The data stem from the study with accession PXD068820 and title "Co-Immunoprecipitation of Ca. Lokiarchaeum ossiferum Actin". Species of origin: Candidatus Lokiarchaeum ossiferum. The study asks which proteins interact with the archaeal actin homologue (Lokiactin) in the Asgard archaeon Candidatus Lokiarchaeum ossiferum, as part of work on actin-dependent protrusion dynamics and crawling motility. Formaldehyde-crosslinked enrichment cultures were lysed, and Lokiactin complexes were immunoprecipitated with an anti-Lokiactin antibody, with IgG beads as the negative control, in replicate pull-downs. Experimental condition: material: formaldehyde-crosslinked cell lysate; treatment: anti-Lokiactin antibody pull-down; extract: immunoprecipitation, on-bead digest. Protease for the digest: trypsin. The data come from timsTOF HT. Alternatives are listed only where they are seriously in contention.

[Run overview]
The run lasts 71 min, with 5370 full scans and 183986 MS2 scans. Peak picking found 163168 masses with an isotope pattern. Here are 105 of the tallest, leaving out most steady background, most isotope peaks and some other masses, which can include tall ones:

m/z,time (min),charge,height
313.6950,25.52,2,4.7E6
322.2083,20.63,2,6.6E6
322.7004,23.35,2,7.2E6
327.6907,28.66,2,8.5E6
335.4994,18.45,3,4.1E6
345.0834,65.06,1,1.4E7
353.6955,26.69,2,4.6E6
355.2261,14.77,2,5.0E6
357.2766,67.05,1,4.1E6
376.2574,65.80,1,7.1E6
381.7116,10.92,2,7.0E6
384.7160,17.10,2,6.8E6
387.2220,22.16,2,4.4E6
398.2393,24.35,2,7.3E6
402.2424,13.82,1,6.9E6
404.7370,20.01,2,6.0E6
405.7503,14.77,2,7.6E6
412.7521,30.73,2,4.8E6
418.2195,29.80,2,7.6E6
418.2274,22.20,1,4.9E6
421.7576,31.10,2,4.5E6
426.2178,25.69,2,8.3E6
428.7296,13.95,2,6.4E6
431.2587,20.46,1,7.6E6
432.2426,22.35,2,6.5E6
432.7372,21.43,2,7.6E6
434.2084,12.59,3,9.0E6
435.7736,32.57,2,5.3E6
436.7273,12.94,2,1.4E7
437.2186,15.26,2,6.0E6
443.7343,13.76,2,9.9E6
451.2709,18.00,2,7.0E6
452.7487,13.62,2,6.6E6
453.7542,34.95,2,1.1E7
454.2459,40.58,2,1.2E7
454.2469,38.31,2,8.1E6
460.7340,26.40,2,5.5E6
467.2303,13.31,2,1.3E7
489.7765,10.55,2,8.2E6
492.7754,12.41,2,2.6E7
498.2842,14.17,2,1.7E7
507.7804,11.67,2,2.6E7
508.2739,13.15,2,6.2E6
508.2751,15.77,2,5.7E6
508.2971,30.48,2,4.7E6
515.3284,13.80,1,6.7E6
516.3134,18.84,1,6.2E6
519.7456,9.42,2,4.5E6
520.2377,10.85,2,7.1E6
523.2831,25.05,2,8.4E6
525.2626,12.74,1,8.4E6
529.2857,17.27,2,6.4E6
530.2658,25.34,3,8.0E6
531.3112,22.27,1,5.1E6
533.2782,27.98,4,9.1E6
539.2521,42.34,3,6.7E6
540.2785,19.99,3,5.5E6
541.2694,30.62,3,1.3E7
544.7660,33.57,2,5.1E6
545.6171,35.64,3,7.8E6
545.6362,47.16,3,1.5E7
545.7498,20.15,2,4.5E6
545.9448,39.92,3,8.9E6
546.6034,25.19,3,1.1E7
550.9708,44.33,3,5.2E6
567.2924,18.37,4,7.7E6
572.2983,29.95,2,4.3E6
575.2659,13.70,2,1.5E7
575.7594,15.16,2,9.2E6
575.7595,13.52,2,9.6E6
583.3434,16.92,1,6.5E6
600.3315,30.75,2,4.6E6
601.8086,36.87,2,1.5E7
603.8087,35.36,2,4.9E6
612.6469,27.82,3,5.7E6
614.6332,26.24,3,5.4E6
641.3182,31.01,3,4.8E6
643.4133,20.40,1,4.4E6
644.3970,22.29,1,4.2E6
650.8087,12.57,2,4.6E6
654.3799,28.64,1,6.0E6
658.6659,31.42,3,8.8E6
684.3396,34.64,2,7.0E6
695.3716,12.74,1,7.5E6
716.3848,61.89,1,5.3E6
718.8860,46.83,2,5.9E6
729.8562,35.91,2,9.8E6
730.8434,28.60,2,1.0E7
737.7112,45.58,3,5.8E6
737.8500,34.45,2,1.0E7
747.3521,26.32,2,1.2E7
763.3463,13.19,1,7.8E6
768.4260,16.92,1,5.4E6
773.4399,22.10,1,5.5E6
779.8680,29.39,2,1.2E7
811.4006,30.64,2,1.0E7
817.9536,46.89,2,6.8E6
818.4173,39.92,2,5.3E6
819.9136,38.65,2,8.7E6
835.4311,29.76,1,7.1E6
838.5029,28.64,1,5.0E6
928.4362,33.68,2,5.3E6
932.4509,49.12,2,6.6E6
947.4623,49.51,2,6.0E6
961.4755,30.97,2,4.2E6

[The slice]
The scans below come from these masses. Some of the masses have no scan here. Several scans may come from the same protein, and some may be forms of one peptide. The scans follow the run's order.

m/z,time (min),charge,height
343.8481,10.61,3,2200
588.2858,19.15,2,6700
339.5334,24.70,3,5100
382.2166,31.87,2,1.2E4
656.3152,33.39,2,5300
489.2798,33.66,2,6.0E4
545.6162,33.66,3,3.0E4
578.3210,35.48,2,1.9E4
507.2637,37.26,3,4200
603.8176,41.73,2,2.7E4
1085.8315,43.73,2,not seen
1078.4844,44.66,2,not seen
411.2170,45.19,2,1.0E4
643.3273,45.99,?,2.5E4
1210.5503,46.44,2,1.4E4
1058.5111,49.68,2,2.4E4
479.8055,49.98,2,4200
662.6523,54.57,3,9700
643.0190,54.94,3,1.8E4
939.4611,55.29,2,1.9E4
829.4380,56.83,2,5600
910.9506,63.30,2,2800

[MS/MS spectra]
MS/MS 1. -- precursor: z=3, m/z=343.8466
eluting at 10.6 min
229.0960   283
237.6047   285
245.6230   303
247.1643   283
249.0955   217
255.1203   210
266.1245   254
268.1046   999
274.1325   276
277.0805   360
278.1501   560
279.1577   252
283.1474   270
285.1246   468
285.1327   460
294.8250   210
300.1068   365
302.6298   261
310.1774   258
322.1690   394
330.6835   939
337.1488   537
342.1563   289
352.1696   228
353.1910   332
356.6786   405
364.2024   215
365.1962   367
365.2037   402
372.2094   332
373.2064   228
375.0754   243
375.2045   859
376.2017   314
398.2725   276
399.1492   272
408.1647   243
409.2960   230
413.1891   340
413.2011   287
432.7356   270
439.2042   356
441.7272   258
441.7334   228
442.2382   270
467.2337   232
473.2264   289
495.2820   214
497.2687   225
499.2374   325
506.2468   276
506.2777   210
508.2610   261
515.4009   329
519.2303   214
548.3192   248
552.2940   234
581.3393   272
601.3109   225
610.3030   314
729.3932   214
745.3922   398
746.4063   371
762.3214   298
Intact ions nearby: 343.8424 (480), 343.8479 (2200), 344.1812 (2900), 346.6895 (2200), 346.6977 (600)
Ranked matches:
  FHQNKPMK	very likely, 95%
Fragment annotation:
375.2045	y3
278.1501	y2
285.1327	b2
745.3922	y6
413.1891	b3
373.2064	y6(2+)
441.7334	y7(2+)
255.1203	b4-18(2+)
294.8250	y7(3+)

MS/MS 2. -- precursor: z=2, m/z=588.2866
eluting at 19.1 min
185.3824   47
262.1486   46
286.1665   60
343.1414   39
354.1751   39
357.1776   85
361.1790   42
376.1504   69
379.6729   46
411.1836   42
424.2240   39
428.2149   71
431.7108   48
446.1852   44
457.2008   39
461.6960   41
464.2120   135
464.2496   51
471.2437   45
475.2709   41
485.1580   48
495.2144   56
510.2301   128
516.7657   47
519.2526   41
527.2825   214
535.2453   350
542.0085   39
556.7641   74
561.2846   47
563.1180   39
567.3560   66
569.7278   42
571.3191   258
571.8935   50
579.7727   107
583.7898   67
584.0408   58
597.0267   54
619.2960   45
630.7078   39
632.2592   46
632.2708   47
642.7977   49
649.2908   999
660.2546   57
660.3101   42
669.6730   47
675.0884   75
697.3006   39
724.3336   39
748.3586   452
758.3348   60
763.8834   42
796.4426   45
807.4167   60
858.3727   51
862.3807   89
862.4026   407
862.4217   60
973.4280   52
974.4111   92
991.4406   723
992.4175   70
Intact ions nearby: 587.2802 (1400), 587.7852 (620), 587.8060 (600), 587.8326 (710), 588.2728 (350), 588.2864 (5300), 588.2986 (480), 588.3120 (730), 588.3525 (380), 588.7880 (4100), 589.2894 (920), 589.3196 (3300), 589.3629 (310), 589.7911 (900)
Ranked matches:
  AIENVNASDSR	near certain, 99%
Fragment annotation:
649.2908	y6
991.4406	y9
748.3586	y7
862.4026	y8
535.2453	y5
527.2825	b5
464.2120	y4
579.7727	precursor-17(2+)
974.4111	y9-17
357.1776	internal-IEN
428.2149	b4
973.4280	y9-18
431.7108	y8(2+)
262.1486	y2
632.2592	y6-17
411.1836	b4-17
457.2008	internal-ENVN

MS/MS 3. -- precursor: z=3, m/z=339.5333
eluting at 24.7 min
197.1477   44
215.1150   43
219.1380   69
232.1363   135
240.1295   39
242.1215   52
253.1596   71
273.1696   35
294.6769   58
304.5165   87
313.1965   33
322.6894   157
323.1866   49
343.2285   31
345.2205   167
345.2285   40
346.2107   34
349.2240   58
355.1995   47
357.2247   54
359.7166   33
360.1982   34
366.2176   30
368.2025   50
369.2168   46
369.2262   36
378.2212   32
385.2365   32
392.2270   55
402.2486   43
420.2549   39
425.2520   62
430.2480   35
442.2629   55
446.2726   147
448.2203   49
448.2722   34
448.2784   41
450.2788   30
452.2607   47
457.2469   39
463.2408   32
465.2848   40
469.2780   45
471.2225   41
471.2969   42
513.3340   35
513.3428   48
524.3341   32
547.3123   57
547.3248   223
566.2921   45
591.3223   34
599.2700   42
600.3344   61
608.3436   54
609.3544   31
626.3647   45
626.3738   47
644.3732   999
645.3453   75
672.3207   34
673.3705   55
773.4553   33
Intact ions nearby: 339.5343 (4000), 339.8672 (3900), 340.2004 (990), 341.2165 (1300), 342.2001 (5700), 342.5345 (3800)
Ranked matches:
  MIKPTTIGR	near certain, 99%
Fragment annotation:
644.3732	y6
547.3248	y5
345.2205	y3
322.6894	y6(2+)
446.2726	y4
232.1363	y2
452.2607	b4-18
626.3647	y6-18
215.1150	y2-17
345.2285	a3
378.2212	y7-17(2+)

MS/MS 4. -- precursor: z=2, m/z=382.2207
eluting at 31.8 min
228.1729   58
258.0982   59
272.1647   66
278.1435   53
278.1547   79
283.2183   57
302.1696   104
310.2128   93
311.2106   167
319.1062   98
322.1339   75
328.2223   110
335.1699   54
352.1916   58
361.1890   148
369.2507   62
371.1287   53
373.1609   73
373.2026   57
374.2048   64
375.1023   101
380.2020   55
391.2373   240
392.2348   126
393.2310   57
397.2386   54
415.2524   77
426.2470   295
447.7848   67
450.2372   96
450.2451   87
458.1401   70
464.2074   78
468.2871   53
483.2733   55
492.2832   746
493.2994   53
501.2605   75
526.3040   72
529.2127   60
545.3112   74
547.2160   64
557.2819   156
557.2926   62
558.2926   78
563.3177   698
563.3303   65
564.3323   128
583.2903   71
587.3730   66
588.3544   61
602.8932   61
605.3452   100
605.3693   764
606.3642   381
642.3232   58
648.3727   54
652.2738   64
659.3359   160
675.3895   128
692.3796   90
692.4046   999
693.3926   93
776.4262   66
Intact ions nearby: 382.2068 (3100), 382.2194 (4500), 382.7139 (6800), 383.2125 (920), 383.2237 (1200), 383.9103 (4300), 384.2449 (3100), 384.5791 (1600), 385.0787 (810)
Ranked matches:
  ASLTLMK	very likely, 95%
Fragment annotation:
692.4046	y6
605.3693	y5
492.2832	y4
391.2373	y3
328.2223	internal-LTL
302.1696	internal-SLT
310.2128	internal-LTL-18
278.1547	y2
415.2524	internal-SLTL
272.1647	b3
374.2048	y3-17
373.2026	b4
468.2871	b5-18

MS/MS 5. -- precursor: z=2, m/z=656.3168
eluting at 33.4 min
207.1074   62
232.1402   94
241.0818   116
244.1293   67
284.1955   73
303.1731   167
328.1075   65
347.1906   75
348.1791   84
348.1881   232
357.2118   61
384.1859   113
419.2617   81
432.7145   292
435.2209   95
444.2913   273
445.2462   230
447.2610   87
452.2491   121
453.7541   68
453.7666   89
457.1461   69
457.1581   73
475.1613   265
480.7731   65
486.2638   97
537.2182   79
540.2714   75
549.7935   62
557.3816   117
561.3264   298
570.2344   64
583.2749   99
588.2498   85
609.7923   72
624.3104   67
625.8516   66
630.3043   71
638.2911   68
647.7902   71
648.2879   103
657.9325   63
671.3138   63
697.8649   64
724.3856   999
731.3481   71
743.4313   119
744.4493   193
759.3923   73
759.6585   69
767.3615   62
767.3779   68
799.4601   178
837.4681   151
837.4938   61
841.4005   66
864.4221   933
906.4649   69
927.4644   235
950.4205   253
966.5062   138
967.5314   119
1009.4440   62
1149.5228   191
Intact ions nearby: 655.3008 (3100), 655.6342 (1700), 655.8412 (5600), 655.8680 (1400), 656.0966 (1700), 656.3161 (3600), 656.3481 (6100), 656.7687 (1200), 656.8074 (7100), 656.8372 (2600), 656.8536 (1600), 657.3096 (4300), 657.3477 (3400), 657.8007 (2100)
Ranked matches:
  ESEEIYTIEAK	near certain, 99%
Fragment annotation:
724.3856	y6
561.3264	y5
475.1613	b4
837.4681	y7
966.5062	y8
583.2749	y10-17(2+)
588.2498	b5
347.1906	y3
457.1581	b4-18
328.1075	b3-18
570.2344	b5-18

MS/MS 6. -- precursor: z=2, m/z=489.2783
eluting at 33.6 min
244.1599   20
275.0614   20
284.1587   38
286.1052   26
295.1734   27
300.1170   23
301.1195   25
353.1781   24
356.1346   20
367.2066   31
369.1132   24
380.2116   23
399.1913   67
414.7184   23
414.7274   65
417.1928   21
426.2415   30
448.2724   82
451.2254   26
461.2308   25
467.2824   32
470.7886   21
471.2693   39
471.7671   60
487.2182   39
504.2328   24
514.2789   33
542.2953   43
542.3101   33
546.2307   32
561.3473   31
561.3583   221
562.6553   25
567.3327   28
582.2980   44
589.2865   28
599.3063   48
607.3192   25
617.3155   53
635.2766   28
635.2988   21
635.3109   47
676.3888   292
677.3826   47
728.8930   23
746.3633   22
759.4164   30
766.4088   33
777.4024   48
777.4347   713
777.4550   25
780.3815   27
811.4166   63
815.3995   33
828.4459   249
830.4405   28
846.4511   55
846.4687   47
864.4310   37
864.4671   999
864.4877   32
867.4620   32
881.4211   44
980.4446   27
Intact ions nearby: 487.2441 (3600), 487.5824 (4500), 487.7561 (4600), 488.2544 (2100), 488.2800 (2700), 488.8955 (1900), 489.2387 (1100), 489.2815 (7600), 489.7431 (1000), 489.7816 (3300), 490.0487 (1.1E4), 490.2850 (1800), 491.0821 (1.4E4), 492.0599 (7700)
Ranked matches:
  ISTDLSLTK	near certain, 99%
Fragment annotation:
864.4671	y8
777.4347	y7
676.3888	y6
561.3583	y5
448.2724	y4
399.1913	b4-18
846.4511	y8-18
617.3155	b6
599.3063	b6-18
284.1587	b3-18
759.4164	y7-18
380.2116	y7-18(2+)
417.1928	b4

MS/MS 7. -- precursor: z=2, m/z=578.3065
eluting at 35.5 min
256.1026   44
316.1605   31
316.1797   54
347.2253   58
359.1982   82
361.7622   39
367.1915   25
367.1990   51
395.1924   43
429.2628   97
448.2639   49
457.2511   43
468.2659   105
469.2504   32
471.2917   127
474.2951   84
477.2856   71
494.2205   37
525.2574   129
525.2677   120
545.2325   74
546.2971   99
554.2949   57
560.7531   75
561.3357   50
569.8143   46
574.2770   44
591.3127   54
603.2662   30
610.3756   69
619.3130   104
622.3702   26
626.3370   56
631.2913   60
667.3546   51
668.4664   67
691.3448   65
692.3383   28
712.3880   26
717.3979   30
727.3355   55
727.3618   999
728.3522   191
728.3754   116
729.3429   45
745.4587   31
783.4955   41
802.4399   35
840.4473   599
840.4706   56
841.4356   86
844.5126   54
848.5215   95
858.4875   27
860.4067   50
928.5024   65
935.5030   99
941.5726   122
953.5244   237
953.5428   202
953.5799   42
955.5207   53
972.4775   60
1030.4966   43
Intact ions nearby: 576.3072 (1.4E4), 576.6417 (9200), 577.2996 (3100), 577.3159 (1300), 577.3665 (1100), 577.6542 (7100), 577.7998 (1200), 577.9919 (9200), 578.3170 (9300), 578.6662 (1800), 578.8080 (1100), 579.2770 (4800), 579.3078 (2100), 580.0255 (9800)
Ranked matches:
  AMLITTGTYGK	near certain, 99%
Fragment annotation:
727.3618	y7
840.4473	y8
953.5244	y9
525.2677	y5
468.2659	y9-18(2+)
367.1990	y3

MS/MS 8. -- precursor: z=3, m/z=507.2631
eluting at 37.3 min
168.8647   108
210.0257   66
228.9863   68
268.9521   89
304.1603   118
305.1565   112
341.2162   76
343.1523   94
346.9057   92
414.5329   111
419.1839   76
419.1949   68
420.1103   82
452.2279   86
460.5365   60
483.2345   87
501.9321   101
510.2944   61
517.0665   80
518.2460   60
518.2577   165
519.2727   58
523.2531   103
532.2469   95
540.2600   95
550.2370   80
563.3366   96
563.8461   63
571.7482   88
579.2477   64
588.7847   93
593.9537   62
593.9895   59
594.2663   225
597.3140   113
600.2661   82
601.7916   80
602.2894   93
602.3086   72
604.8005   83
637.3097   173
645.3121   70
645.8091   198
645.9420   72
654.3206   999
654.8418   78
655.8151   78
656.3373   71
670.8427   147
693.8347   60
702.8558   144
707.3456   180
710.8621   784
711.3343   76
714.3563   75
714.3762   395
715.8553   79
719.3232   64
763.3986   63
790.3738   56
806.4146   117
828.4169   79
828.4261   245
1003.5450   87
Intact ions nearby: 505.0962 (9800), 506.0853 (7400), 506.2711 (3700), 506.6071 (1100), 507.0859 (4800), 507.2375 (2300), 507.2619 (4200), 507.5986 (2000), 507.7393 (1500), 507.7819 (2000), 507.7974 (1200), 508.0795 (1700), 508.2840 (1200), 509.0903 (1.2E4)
Ranked matches:
  VLDLNHNPVVDER	near certain, 99%
Fragment annotation:
654.3206	y11(2+)
710.8621	y12(2+)
714.3762	y6
645.8091	y11-17(2+)
518.2577	y4
304.1603	y2
806.4146	b7
540.2600	y9(2+)
483.2345	y8(2+)
828.4169	y7
419.1839	y3
645.3121	y11-18(2+)

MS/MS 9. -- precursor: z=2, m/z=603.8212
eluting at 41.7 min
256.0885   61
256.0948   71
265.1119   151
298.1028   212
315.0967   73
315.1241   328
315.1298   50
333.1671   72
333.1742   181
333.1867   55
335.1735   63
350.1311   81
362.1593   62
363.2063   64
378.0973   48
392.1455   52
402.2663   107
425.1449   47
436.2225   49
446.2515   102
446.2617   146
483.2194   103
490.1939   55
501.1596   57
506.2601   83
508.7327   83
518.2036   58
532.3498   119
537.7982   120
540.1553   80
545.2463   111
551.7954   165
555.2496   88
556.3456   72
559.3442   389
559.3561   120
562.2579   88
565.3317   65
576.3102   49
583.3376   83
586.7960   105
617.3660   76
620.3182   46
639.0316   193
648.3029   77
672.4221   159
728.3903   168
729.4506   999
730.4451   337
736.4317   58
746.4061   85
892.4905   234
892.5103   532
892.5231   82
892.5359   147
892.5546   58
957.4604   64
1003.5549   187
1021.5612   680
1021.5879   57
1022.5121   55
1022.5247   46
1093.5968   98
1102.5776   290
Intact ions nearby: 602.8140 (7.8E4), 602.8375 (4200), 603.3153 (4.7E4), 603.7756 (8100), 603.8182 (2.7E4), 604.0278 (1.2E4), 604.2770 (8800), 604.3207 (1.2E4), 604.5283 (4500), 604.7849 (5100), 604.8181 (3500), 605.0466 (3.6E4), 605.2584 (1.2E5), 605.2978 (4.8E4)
Ranked matches:
  NAEYGLLIGEK	near certain, 99%
Fragment annotation:
729.4506	y7
1021.5612	y9
892.5103	y8
559.3442	y5
298.1028	b3-17
1003.5549	y9-18
333.1742	y3
672.4221	y6
446.2617	y4
537.7982	y10-18(2+)
648.3029	b6
315.1298	b3

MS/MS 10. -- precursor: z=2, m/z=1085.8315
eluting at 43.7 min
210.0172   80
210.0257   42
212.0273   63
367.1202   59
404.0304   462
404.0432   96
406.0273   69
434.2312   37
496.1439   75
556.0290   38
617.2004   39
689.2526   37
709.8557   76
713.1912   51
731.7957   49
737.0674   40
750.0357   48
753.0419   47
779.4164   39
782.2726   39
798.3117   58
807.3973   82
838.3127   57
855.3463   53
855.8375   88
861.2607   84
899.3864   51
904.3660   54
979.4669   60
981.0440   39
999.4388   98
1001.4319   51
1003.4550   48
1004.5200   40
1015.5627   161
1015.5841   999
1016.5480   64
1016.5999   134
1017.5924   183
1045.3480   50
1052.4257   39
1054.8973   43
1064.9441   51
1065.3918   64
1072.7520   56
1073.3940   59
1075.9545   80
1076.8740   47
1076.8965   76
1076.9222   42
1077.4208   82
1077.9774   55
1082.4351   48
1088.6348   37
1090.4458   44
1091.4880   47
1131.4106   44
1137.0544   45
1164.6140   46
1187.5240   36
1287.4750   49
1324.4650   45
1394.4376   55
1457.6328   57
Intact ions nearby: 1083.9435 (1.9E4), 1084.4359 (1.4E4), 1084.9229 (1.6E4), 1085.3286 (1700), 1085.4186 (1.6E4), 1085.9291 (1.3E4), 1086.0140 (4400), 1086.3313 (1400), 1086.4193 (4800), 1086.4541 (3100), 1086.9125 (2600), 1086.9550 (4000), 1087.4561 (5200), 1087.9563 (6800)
Ranked matches: unidentified

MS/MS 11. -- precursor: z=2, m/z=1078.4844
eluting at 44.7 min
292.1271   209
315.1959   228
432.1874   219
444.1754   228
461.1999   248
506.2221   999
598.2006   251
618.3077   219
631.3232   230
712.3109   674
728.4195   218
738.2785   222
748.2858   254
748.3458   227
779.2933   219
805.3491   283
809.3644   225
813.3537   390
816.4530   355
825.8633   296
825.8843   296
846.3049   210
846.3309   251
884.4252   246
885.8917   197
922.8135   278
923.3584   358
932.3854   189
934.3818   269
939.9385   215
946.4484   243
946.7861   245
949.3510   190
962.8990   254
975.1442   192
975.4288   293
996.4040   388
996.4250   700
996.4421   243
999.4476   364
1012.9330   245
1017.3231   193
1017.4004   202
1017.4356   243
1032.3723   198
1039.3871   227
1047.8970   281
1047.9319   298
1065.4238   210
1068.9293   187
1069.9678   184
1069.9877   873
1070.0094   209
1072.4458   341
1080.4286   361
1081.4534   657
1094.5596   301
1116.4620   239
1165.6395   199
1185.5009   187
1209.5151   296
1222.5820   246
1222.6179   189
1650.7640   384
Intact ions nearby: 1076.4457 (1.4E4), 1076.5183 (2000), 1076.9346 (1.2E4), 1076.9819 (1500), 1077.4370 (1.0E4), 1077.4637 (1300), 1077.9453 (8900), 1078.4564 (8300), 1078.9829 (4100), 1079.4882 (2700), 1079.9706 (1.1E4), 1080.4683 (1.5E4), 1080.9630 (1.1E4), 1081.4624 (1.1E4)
Ranked matches:
  YDINPDSEQFESLNEVEK	very likely, 90%
Fragment annotation:
506.2221	b4
1650.7640	y14
1094.5596	y9
825.8843	y14(2+)
1209.5151	b10
805.3491	b7
934.3818	b8
1222.5820	y10
618.3077	y5
1069.9678	precursor-17(2+)

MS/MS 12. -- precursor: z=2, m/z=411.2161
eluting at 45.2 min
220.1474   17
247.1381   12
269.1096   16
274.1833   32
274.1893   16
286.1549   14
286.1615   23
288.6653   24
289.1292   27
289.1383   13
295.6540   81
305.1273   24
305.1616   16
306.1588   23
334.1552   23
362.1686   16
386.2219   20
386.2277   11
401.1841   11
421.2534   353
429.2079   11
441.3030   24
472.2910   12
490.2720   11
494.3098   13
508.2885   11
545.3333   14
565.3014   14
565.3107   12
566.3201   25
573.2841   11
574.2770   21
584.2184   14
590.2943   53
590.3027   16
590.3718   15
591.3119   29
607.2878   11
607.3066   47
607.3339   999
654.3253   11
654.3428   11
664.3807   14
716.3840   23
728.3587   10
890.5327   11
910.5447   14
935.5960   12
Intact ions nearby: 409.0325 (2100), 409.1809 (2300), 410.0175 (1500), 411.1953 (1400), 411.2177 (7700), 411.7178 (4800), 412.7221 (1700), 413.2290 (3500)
Ranked matches: no confident match

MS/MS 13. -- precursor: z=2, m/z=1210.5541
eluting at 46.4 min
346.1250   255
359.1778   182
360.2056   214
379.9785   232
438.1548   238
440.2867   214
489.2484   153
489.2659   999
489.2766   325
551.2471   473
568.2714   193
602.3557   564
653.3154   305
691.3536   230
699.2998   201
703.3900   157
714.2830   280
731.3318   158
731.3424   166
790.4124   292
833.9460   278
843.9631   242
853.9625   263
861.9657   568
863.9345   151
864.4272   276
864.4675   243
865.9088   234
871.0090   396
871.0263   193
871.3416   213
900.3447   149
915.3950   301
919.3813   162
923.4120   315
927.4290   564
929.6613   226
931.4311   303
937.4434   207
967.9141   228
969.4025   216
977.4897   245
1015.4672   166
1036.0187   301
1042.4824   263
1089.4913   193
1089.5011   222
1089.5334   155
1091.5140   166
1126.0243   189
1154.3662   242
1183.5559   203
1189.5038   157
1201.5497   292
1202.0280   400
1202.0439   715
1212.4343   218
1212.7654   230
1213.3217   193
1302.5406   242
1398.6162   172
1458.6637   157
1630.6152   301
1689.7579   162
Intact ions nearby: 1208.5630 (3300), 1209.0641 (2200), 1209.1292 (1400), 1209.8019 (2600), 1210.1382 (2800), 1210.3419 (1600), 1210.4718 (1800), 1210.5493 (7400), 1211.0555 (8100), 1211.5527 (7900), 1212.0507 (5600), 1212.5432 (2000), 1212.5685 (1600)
Ranked matches:
  QNPLDYGFSDYSDQSTLPSSAK	very likely, 90%
Fragment annotation:
489.2659	y5
1202.0439	precursor-18(2+) iso1
602.3557	y6
551.2471	b5-17
1202.0280	precursor-17(2+)
1201.5497	precursor-18(2+)
1089.5011	y20(2+)
568.2714	b5
1398.6162	y13
1689.7579	y16
731.3318	b6
703.3900	y7

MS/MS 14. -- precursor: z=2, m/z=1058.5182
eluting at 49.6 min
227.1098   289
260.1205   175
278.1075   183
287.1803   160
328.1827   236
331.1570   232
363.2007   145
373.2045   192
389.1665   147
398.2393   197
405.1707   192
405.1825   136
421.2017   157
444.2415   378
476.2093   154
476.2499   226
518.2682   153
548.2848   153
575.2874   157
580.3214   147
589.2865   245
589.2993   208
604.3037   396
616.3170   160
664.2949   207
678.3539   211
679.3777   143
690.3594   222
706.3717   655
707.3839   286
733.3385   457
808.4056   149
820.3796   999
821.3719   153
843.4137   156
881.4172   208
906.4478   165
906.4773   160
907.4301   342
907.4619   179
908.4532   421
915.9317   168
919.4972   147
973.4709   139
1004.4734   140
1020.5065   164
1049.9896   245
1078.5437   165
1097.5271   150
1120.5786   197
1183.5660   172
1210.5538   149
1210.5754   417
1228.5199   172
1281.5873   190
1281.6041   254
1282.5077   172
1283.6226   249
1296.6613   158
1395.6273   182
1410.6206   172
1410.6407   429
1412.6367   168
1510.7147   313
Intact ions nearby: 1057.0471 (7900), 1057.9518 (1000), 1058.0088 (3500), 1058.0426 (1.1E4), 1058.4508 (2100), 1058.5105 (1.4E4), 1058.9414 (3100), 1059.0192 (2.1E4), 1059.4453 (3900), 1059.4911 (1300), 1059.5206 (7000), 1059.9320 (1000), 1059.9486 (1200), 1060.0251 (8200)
Ranked matches:
  TAIASYVEANYISESDNLR	near certain, 99%
Fragment annotation:
820.3796	y7
706.3717	b7
733.3385	y6
1410.6407	y12
1210.5754	y10
604.3037	y5
444.2415	b5
907.4301	y16-17(2+)
1281.6041	y11
1049.9896	precursor-17(2+)
589.2993	b6-18
1183.5660	b11
915.9317	y16(2+)
906.4478	b9
1020.5065	b10
1296.6613	b12

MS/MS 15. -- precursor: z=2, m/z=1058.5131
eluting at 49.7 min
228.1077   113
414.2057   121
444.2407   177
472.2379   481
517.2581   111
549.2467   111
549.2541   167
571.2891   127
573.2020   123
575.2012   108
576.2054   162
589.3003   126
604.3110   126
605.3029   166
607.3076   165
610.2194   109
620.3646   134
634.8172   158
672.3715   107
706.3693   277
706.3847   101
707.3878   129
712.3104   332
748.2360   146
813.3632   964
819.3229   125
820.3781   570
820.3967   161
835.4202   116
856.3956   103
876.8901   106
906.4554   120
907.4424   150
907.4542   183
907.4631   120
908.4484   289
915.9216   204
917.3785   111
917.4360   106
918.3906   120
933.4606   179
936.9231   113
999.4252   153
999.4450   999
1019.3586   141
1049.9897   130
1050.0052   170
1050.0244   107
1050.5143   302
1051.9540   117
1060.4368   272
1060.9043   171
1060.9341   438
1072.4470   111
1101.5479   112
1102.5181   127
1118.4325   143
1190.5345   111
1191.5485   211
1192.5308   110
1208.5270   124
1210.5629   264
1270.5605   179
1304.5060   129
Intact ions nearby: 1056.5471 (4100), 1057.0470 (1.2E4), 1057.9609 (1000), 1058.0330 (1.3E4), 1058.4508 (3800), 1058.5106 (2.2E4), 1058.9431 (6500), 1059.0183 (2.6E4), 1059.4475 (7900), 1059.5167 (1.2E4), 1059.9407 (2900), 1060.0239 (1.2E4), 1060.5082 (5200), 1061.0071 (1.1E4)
Same precursor as scan 14 and at about the same time. Recurring here: scan 14's b5, b7, b9, y5, y7, y10 and y16(2+).
Ranked matches:
  TAIASYVEANYISESDNLR	near certain, 99%
Fragment annotation:
820.3781	y7
1050.5143	precursor-17(2+) iso1
1210.5629	y10
915.9216	y16(2+)
933.4606	y8
444.2407	b5
1050.0052	precursor-17(2+)
607.3076	b6
589.3003	b6-18
604.3110	y5
906.4554	b9
907.4631	b9 iso1
835.4202	b8
706.3847	b7

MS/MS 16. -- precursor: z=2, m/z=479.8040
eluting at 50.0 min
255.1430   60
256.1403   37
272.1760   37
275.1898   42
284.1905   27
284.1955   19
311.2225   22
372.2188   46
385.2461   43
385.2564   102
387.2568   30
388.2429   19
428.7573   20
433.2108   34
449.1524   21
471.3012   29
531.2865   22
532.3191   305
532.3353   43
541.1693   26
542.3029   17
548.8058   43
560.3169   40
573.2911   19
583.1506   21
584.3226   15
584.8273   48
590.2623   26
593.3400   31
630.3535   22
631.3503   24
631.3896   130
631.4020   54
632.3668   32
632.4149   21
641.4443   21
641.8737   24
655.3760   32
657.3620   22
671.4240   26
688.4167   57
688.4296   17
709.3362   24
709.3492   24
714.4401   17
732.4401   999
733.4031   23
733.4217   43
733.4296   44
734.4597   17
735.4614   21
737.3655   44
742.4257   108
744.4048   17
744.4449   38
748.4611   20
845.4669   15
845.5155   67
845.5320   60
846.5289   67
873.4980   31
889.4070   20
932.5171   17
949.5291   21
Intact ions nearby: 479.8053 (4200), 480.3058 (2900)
Ranked matches:
  IITVFLPR	near certain, 99%
Fragment annotation:
732.4401	y6
532.3191	y4
631.3896	y5
385.2564	y3
255.1430	y2-17
845.5320	y7
272.1760	y2
471.3012	precursor-17(2+)
714.4401	y6-18

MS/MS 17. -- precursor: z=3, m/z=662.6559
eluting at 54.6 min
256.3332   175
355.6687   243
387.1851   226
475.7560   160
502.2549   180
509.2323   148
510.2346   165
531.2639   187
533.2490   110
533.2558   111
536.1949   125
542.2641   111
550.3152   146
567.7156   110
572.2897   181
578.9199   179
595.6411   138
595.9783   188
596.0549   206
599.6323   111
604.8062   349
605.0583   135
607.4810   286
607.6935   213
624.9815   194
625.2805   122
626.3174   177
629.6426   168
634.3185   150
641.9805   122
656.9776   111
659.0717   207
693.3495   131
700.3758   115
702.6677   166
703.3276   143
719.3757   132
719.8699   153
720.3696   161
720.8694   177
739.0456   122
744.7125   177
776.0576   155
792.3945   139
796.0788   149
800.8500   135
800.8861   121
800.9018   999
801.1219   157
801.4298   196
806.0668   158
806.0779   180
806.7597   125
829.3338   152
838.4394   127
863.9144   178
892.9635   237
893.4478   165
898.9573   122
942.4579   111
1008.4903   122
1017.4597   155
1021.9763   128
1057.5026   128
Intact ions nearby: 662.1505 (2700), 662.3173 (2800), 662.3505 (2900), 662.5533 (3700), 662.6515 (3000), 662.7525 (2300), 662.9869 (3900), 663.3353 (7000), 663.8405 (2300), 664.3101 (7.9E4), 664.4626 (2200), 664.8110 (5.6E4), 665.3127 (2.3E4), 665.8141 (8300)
Ranked matches: unknown

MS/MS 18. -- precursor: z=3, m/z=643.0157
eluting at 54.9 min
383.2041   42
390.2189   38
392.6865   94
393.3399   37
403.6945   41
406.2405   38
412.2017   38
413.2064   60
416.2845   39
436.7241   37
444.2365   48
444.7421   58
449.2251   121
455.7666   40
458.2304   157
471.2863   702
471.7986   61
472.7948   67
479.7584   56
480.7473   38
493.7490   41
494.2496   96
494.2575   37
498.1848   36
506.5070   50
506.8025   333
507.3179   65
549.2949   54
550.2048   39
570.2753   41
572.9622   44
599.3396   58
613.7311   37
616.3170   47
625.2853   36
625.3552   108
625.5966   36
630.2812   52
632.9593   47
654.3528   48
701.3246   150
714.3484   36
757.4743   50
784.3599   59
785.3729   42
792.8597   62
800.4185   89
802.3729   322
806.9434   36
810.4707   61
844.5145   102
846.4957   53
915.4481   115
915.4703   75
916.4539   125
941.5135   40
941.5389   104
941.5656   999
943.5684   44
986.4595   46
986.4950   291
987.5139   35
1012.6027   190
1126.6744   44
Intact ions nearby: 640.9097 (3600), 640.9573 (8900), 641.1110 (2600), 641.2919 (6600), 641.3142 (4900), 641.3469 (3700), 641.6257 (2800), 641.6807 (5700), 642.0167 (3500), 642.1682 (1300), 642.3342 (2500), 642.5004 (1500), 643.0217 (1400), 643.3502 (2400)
Ranked matches:
  GPLFSNIVLADEINRTAP	long shot, 30%
  anything else	likely, 70%
Fragment annotation:
986.4950	y9
1012.6027	b10
458.2304	y8(2+)
916.4539	y8 iso1
449.2251	y8-18(2+)
915.4481	y8
941.5389	b9
800.4185	y7
654.3528	y6-17
616.3170	b6
493.7490	y9(2+)

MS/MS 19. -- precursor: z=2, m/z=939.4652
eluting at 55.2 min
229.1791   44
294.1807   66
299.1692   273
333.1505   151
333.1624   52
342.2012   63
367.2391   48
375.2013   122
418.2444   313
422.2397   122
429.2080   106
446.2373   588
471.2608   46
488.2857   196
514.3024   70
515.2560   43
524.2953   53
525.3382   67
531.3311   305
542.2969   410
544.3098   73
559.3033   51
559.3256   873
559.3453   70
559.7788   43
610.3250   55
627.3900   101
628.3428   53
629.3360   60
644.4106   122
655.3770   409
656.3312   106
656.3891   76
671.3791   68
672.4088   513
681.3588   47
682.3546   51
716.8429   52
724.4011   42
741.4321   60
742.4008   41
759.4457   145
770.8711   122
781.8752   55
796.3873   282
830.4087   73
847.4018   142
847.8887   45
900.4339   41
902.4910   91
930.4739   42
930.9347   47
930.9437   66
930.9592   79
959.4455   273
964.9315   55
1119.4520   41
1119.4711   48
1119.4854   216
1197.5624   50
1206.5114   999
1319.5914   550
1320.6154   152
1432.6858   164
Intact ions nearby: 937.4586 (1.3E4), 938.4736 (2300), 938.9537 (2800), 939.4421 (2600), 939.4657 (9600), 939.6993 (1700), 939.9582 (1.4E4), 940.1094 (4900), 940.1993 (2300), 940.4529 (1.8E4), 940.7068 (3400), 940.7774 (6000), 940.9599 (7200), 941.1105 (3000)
Ranked matches:
  IANFLISC[Carbamidomethyl]YDASTGAFK	near certain, 99%
Fragment annotation:
1206.5114	y11
559.3256	b5
446.2373	b4
1319.5914	y12
672.4088	b6
542.2969	b5-17
655.3770	b6-17
418.2444	a4
531.3311	a5
796.3873	y8
959.4455	y9
299.1692	b3
488.2857	internal-NFLI
1432.6858	y13
759.4457	b7
847.4018	y15(2+)
644.4106	a6
375.2013	internal-NFL
422.2397	y4
429.2080	b4-17
294.1807	y2
930.9437	precursor-17(2+)
741.4321	b7-18
610.3250	y6
781.8752	y14-17(2+)
716.8429	y13(2+)
1197.5624	b10
1119.4711	y10
681.3588	y7
742.4008	b7-17

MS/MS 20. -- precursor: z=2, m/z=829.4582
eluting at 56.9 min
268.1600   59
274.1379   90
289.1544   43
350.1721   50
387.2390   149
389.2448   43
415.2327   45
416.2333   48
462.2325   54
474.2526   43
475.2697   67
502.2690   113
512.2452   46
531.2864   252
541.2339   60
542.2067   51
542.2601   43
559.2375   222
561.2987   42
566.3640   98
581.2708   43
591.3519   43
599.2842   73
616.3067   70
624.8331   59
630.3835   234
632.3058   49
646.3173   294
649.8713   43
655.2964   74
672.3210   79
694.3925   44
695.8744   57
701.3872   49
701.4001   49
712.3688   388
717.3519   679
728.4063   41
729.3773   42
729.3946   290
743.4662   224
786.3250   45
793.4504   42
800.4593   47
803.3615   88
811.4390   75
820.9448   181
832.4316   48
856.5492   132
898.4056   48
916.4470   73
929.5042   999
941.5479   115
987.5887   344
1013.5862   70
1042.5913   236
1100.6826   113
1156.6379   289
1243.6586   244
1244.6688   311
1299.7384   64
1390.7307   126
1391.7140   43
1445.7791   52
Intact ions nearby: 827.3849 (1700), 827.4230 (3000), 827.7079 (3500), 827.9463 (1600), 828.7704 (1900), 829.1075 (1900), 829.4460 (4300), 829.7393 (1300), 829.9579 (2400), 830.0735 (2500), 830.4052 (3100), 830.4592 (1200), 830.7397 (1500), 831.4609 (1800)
Ranked matches:
  GPLFSNIVLADEINR	near certain, 99%
Fragment annotation:
929.5042	y8
717.3519	y6
712.3688	b7-17
1244.6688	y11 iso1
646.3173	y5
729.3946	b7
1156.6379	y10
531.2864	y4
1243.6586	y11
1042.5913	y9
820.9448	precursor-17(2+)
387.2390	a4
1390.7307	y12
941.5479	b9
502.2690	b5
811.4390	b8-17
599.2842	b6-17
616.3067	b6
695.8744	y12(2+)
462.2325	internal-LFSN
701.4001	a7
415.2327	b4

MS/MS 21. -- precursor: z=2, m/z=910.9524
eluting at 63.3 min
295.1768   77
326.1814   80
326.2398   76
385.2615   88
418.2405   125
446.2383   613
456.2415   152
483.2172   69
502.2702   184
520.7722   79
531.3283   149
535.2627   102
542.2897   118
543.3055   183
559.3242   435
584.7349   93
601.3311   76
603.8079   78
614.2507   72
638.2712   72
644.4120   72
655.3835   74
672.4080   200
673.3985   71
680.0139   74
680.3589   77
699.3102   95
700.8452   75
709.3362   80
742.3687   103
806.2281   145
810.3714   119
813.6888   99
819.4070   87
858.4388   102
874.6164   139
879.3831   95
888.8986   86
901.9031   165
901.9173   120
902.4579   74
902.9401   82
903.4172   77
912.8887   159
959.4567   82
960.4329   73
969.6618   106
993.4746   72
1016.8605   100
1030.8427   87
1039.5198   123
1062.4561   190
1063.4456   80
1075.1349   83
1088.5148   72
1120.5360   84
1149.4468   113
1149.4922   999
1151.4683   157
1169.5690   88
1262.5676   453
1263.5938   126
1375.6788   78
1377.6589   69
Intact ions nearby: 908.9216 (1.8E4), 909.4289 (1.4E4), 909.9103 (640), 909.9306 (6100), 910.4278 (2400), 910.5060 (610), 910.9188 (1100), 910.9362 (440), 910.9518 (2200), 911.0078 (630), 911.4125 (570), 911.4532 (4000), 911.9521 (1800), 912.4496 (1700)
Relative to scan 19, this peptide measures about 57.03 Da lighter. Shared peaks include that scan's b4, b5, b6 and y9. Moved by the same mass: scan 19's y10 to 1062.4561, y11 to 1149.4922, y12 to 1262.5676, y13 to 1375.6788.
Ranked matches:
  IANFLISCYDASTGAFK	very likely, 90%
Fragment annotation:
1149.4922	y11
446.2383	b4
1262.5676	y12
559.3242	b5
672.4080	b6
1062.4561	y10
531.3283	a5
810.3714	y15-17(2+)
542.2897	b5-17
959.4567	y9
1375.6788	y13
655.3835	b6-17
644.4120	a6

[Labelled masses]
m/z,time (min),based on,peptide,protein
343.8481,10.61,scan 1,FHQNKPMK,"H(2):CoB-CoM heterodisulfide,ferredoxin reductase subunit B (A0ABY6HV07)"
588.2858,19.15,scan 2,AIENVNASDSR,N-acetyltransferase domain-containing protein (A0ABY6HQE9)
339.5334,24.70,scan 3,MIKPTTIGR,N-acetyltransferase domain-containing protein (A0ABY6HQE9)
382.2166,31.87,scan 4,ASLTLMK,MoxR family ATPase (A0ABY6HXC1)
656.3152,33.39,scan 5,ESEEIYTIEAK,L-aspartate oxidase (A0ABY6HYQ4)
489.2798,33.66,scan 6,ISTDLSLTK,Geranylgeranyl transferase type II subunit beta (A0ABY6HMH2)
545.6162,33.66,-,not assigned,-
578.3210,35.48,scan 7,AMLITTGTYGK,Restriction endonuclease (A0ABY6HXK2)
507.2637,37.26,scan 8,VLDLNHNPVVDER,Restriction endonuclease (A0ABY6HXK2)
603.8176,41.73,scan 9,NAEYGLLIGEK,N-acetyltransferase domain-containing protein (A0ABY6HQE9)
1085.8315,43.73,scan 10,not assigned,-
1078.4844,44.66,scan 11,YDINPDSEQFESLNEVEK,histidine kinase (A0ABY6HY10)
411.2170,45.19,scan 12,not assigned,-
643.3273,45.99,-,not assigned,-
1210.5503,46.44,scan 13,QNPLDYGFSDYSDQSTLPSSAK,Geranylgeranyl transferase type II subunit beta (A0ABY6HMH2)
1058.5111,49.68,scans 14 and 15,TAIASYVEANYISESDNLR,Geranylgeranyl transferase type II subunit beta (A0ABY6HMH2)
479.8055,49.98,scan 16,IITVFLPR,MarR family transcriptional regulator (A0ABY6HSY6)
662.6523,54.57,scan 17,not assigned,-
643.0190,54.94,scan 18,GPLFSNIVLADEINRTAP (only a guess),"MoxR family ATPase (A0ABY6HXC1), if the peptide is right"
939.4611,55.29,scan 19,IANFLISC[Carbamidomethyl]YDASTGAFK,Geranylgeranyl transferase type II subunit beta (A0ABY6HMH2)
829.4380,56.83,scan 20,GPLFSNIVLADEINR,MoxR family ATPase (A0ABY6HXC1)
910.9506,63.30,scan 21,IANFLISCYDASTGAFK,Geranylgeranyl transferase type II subunit beta (A0ABY6HMH2)

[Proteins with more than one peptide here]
- Scans 2, 3 and 9: 3 peptides of N-acetyltransferase domain-containing protein (NEF87_002020, A0ABY6HQE9). These scans cover residues 43-51, 55-65 and 93-103 of its 188 residues.
- Scans 4 and 20: 2 peptides of MoxR family ATPase (NEF87_004460, A0ABY6HXC1). These scans cover residues 105-119 and 254-260 of its 319 residues. Scan 18 may belong here too.
- Scans 6, 13, 14, 15, 19 and 21: 4 peptides of Geranylgeranyl transferase type II subunit beta (NEF87_000995, A0ABY6HMH2). These scans cover residues 81-89, 184-200, 234-252 and 297-318 of its 382 residues.
- Scans 7 and 8: 2 peptides of Restriction endonuclease (NEF87_004393, A0ABY6HXK2). These scans cover residues 162-174 and 216-226 of its 373 residues.